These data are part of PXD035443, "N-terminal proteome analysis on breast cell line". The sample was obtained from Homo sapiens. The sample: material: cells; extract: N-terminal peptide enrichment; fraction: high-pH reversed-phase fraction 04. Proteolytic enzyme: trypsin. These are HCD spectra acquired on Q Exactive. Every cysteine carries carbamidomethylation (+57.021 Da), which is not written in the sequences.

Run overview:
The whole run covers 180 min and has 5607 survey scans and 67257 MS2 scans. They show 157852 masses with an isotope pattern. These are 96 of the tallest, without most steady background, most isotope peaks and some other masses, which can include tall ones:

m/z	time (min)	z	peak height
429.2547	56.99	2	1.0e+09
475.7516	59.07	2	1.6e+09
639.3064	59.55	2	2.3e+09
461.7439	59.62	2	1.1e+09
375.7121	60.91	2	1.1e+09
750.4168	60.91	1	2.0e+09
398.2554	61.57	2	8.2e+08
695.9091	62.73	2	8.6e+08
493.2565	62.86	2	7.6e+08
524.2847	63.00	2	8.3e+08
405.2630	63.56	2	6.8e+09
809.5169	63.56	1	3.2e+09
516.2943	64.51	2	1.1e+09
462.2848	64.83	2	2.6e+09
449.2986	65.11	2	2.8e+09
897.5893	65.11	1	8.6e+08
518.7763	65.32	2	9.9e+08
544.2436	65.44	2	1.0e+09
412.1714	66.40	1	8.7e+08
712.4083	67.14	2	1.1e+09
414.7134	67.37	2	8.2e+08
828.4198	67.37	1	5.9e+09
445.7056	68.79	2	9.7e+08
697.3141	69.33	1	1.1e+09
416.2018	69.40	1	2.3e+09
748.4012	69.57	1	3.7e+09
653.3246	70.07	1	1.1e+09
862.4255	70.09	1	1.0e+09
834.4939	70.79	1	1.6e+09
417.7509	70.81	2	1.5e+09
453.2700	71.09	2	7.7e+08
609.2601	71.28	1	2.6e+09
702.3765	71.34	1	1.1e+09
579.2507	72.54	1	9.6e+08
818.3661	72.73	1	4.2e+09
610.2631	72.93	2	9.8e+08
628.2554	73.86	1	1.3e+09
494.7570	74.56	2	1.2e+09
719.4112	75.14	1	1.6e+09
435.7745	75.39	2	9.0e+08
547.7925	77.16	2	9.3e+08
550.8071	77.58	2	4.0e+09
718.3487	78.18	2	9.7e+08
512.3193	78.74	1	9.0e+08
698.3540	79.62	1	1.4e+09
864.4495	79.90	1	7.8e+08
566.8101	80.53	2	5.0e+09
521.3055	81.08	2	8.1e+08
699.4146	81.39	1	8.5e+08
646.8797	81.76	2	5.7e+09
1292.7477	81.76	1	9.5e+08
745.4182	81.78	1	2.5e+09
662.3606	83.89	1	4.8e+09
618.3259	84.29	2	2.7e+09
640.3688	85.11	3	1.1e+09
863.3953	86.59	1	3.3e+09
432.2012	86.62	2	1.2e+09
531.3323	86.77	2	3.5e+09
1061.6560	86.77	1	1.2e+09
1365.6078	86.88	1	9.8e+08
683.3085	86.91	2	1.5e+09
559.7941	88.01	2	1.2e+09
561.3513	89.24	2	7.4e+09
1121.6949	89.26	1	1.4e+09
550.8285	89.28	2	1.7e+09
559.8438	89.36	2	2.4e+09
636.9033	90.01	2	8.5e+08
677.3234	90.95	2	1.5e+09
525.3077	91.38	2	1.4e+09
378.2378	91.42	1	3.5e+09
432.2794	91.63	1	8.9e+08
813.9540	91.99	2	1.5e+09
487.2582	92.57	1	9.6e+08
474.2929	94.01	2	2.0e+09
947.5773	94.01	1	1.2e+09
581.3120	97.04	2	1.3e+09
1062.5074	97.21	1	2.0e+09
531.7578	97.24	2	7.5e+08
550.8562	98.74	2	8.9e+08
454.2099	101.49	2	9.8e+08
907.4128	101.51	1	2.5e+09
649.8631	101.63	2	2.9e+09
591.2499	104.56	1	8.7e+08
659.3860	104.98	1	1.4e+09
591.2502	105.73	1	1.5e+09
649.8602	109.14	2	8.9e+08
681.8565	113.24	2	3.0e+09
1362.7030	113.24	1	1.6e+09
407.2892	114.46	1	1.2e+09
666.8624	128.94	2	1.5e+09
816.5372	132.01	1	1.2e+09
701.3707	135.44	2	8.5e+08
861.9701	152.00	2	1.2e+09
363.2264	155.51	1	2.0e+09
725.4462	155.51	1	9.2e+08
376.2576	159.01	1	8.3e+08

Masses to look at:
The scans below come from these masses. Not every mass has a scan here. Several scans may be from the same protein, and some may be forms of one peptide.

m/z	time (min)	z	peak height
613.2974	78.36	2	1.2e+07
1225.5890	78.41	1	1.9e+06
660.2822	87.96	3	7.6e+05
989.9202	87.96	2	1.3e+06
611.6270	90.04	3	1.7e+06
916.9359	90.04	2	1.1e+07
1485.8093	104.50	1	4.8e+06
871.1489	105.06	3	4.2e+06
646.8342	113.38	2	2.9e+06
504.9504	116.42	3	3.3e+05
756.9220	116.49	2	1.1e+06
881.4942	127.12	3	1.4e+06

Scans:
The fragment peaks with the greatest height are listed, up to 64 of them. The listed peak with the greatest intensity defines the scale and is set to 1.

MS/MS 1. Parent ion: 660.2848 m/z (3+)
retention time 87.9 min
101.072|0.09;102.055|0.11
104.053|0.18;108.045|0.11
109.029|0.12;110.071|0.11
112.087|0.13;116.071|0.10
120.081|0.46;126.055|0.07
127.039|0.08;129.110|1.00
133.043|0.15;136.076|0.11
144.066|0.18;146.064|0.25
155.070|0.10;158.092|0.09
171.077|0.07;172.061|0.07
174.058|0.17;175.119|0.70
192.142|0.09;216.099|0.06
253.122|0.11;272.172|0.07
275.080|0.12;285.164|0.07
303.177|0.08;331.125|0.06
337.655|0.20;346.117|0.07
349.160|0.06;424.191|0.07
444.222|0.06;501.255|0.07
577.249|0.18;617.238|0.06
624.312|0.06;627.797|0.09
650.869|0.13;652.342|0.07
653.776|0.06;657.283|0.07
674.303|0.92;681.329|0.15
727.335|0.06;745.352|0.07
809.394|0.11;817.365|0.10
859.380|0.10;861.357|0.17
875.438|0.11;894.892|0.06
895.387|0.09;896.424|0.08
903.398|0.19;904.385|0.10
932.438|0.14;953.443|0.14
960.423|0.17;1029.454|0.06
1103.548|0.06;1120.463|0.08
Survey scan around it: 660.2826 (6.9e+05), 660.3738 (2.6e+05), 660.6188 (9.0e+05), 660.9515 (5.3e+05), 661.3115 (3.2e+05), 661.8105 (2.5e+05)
Possible identities: {"[Acetyl]-MGDDRPFVCNAPGCGQR": "99%"}
Fragment matches: 101.072 -> imm Q, 104.053 -> imm M, 112.087 -> imm R-NH3, 120.081 -> imm F, 133.043 -> imm C(cam), 146.064 -> a1, 158.092 -> y1-NH3, 174.058 -> b1, 175.119 -> y1, 275.080 -> internal CN, 303.177 -> y2, 337.655 -> y6^2, 346.117 -> internal CNA, 577.249 -> y5, 617.238 -> b5, 657.283 -> y6-NH3, 674.303 -> y6, 745.352 -> y7, 817.365 -> y14^2, 859.380 -> y8, 861.357 -> b7, 894.892 -> y16-NH3^2, 895.387 -> y16-NH3^2 M+1, 903.398 -> y16^2, 960.423 -> b8, 1120.463 -> b9

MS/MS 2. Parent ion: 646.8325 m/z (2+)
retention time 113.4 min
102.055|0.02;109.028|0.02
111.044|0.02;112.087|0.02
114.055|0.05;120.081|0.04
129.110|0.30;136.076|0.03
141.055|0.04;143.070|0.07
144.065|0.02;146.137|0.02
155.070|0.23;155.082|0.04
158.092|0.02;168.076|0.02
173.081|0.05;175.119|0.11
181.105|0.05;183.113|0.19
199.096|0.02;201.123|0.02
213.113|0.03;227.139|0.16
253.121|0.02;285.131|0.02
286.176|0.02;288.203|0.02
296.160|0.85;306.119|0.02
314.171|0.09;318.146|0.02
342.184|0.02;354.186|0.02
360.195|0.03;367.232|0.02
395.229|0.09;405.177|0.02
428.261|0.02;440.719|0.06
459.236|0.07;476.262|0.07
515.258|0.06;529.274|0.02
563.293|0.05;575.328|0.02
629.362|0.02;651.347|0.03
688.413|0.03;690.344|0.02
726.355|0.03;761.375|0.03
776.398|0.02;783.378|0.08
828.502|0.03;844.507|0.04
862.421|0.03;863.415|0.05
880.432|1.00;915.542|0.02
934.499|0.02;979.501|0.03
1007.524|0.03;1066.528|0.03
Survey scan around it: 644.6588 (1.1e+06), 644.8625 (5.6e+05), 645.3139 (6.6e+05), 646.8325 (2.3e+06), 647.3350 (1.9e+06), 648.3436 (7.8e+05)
Possible identities: {"[Acetyl]-ALSVPGYSPGFR": "99%"}
Fragment matches: 112.087 -> imm R-NH3, 114.055 -> b1, 120.081 -> imm F, 136.076 -> imm Y, 155.082 -> internal PG, 158.092 -> y1-NH3, 175.119 -> y1, 183.113 -> internal LS-H2O, 201.123 -> internal LS, 227.139 -> b2, 286.176 -> a3, 296.160 -> b3-H2O, 314.171 -> b3, 318.146 -> internal PGY, 395.229 -> b4-H2O, 405.177 -> internal PGYS, 440.719 -> y8^2, 459.236 -> y4-NH3, 476.262 -> y4, 563.293 -> y5, 726.355 -> y6, 783.378 -> y7, 862.421 -> y8-H2O, 880.432 -> y8, 979.501 -> y9, 1066.528 -> y10

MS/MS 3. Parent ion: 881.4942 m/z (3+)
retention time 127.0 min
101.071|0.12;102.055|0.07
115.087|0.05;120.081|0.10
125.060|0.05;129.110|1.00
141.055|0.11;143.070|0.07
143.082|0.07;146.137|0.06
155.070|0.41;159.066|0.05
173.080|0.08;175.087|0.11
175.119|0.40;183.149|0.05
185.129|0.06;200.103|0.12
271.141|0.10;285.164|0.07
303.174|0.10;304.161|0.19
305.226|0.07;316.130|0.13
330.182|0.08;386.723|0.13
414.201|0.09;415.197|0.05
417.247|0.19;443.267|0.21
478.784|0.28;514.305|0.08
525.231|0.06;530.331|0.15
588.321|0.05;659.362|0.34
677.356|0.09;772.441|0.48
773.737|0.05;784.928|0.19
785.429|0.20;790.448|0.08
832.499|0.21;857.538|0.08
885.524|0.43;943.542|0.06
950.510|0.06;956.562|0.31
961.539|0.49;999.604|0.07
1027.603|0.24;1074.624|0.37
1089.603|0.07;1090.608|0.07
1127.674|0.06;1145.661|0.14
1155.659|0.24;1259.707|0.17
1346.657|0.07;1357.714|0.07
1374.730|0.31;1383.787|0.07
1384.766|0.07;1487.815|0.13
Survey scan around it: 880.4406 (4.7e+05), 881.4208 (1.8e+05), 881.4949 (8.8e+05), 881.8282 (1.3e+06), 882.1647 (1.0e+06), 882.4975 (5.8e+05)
Possible identities: {"AAGLAGSDLITALISPTTRGLREAMR as its M+1 isotope": "80%", "something else": "20%"}
Fragment matches: 102.055 -> imm E, 115.087 -> a2, 143.082 -> b2, 175.119 -> y1, 200.103 -> b3, 943.542 -> y17^2, 1089.603 -> y9, 1090.608 -> y9 M+1, 1357.714 -> y12-NH3, 1374.730 -> y12, 1487.815 -> y13

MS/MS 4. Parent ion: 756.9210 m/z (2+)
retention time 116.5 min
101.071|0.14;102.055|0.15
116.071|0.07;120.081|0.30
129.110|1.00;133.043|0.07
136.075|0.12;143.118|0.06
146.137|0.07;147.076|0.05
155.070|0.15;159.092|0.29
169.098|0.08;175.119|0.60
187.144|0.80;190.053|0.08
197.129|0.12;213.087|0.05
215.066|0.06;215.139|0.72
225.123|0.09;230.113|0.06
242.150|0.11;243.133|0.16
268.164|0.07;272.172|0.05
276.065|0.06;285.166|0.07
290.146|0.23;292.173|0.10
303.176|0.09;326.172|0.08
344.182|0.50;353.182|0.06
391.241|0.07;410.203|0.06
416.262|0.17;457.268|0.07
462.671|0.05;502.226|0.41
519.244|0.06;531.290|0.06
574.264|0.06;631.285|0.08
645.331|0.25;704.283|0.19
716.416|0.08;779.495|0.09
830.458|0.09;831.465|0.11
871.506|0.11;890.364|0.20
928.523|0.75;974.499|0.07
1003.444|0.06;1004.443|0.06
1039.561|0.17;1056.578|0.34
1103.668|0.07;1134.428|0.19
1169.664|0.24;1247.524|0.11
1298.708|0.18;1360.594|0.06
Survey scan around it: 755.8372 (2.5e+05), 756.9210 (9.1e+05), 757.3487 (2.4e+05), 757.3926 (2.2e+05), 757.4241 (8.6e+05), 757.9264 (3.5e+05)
Possible identities: {"TLELQGLINDLQR": "99%"}
Fragment matches: 101.071 -> imm Q, 102.055 -> imm E, 175.119 -> y1, 187.144 -> a2, 197.129 -> b2-H2O, 215.139 -> b2, 225.123 -> internal LE-H2O, 242.150 -> internal LQ, 243.133 -> internal LE, 285.166 -> y2-H2O, 303.176 -> y2, 326.172 -> b3-H2O, 344.182 -> b3, 416.262 -> y3, 457.268 -> b4, 531.290 -> y4, 645.331 -> y5, 871.506 -> y7, 928.523 -> y8, 1039.561 -> y9-NH3, 1056.578 -> y9, 1169.664 -> y10, 1298.708 -> y11

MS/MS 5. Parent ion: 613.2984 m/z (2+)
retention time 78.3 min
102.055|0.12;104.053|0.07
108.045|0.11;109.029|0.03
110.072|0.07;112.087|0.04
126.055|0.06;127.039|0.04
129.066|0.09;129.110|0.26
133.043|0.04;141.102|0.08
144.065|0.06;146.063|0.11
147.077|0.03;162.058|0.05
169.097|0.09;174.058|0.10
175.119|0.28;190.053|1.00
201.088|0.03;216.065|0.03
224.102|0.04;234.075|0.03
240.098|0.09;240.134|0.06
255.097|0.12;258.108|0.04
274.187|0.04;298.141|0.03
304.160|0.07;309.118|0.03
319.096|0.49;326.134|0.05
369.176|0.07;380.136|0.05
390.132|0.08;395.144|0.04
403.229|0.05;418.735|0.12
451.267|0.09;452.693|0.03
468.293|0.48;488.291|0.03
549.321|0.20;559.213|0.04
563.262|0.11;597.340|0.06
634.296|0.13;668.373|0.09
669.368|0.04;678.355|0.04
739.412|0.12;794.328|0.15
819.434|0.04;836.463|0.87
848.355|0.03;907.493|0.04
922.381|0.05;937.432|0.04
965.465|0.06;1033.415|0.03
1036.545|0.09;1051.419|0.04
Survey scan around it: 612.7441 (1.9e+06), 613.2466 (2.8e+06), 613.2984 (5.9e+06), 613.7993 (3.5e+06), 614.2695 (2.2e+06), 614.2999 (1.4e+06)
Possible identities: {"[Acetyl]-M[Oxidation]EAPAAEPPVR": "99%"}
Fragment matches: 102.055 -> imm E, 104.053 -> imm M, 112.087 -> imm R-NH3, 141.102 -> internal AP-CO, 162.058 -> a1, 169.097 -> internal AP, 175.119 -> y1, 190.053 -> b1, 201.088 -> internal EA, 240.134 -> internal APA, 255.097 -> b2-CH4SO, 274.187 -> y2, 298.141 -> internal EAP, 319.096 -> b2, 326.134 -> b3-CH4SO, 369.176 -> internal EAPA, 390.132 -> b3, 418.735 -> y8^2, 451.267 -> y4-NH3, 468.293 -> y4, 597.340 -> y5, 668.373 -> y6, 739.412 -> y7, 819.434 -> y8-NH3, 836.463 -> y8, 907.493 -> y9, 1036.545 -> y10

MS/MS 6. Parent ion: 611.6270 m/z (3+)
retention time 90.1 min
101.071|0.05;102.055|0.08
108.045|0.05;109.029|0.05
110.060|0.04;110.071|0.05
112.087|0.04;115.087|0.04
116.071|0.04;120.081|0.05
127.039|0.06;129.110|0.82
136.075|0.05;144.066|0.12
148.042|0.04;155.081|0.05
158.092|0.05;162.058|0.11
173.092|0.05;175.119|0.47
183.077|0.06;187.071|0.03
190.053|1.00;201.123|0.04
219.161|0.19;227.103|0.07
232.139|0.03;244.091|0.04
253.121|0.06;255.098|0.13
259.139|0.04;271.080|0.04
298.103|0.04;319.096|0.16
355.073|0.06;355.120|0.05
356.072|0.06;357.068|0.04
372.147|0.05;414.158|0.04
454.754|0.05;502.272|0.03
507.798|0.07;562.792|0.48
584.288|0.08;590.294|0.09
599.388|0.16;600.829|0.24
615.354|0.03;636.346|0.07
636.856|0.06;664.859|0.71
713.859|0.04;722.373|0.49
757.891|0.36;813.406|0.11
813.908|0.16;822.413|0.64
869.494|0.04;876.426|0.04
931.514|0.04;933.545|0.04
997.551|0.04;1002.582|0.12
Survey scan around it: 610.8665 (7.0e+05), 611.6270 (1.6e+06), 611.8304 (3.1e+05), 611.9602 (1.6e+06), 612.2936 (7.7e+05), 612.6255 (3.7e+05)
Possible identities: {"[Acetyl]-M[Oxidation]EADGAGEQMRPLLTR": "99%"}
Fragment matches: 101.071 -> imm Q, 102.055 -> imm E, 112.087 -> imm R-NH3, 158.092 -> y1-NH3, 162.058 -> a1, 175.119 -> y1, 187.071 -> internal AD, 190.053 -> b1, 244.091 -> internal ADG, 255.098 -> b2-CH4SO, 259.139 -> y2-NH3, 319.096 -> b2, 507.798 -> y8^2, 590.294 -> precursor-CH4SO^3, 599.388 -> y5, 600.829 -> y10^2, 636.346 -> y11^2, 664.859 -> y12^2, 713.859 -> y13-NH3^2, 722.373 -> y13^2, 757.891 -> y14^2, 813.406 -> y15-H2O^2, 813.908 -> y15-H2O^2 M+1, 822.413 -> y15^2

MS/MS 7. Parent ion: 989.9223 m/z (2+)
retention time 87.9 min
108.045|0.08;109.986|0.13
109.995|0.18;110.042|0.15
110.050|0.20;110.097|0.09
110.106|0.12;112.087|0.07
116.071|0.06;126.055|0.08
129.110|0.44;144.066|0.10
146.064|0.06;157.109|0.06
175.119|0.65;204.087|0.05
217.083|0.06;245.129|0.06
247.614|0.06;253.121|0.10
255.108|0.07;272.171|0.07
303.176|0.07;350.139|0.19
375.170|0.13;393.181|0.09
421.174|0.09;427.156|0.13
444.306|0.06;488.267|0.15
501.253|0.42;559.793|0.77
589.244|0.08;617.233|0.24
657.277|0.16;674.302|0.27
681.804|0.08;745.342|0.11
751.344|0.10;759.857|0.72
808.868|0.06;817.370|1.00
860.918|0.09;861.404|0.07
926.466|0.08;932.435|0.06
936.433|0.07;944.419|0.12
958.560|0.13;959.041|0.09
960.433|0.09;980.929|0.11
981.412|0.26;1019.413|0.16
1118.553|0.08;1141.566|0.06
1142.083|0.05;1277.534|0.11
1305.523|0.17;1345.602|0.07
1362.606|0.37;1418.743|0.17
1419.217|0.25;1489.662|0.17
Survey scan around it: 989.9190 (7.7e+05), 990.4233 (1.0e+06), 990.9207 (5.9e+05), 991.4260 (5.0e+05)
Same neutral mass as scan 1, in a different charge state and at about the same time. Shared peaks include that scan's b5, b8, y1, y2, y6, y7 and y14^2.
Possible identities: {"[Acetyl]-MGDDRPFVCNAPGCGQR": "99%"}
Fragment matches: 112.087 -> imm R-NH3, 146.064 -> a1, 157.109 -> y1-H2O, 175.119 -> y1, 245.129 -> internal PF, 303.176 -> y2, 589.244 -> a5, 617.233 -> b5, 657.277 -> y6-NH3, 674.302 -> y6, 681.804 -> y12^2, 745.342 -> y7, 751.344 -> y13-NH3^2, 759.857 -> y13^2, 817.370 -> y14^2, 932.435 -> a8, 960.433 -> b8, 981.412 -> precursor-NH3^2, 1019.413 -> y9, 1277.534 -> a11, 1305.523 -> b11, 1362.606 -> y12

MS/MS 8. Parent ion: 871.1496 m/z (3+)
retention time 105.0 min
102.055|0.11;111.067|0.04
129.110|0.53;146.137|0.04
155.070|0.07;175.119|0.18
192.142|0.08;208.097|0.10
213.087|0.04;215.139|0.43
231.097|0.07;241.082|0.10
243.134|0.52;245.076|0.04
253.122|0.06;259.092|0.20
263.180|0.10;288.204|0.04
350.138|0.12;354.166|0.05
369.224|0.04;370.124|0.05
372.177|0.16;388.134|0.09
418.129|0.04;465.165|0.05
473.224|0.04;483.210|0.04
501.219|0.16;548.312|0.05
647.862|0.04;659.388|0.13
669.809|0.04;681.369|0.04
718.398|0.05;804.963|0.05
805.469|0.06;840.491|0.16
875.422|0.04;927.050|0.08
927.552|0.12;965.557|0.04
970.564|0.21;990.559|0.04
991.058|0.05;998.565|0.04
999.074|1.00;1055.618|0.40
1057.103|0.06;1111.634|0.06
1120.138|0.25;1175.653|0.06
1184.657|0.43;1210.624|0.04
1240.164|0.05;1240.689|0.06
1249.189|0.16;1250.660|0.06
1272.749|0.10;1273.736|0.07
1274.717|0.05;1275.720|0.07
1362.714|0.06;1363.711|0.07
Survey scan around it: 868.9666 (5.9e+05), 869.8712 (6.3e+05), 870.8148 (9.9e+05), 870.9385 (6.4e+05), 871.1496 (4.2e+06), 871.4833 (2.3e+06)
Possible identities: no reliable match

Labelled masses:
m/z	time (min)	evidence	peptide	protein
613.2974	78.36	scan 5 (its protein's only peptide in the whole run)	[Acetyl]-M[Oxidation]EAPAAEPPVR	MTCL2 (rests on one peptide)
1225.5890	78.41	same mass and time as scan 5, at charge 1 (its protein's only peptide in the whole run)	[Acetyl]-M[Oxidation]EAPAAEPPVR	MTCL2 (rests on one peptide)
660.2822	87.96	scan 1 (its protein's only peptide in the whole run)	[Acetyl]-MGDDRPFVCNAPGCGQR	ATF7 (rests on one peptide)
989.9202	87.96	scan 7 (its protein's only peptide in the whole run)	[Acetyl]-MGDDRPFVCNAPGCGQR	ATF7 (rests on one peptide)
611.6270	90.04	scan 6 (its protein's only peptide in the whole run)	[Acetyl]-M[Oxidation]EADGAGEQMRPLLTR	SLC4A7 (or a close relative) (rests on one peptide)
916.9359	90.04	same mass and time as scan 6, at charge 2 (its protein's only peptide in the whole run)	[Acetyl]-M[Oxidation]EADGAGEQMRPLLTR	SLC4A7 (or a close relative) (rests on one peptide)
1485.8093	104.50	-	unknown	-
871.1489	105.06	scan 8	unknown	-
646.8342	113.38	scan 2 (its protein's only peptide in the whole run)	[Acetyl]-ALSVPGYSPGFR	DONSON (rests on one peptide)
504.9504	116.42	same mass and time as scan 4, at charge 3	TLELQGLINDLQR	DSP
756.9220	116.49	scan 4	TLELQGLINDLQR	DSP
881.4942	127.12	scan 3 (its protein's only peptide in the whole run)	AAGLAGSDLITALISPTTRGLREAMR as its M+1 isotope (uncertain)	DONSON, if the peptide is right (rests on one peptide)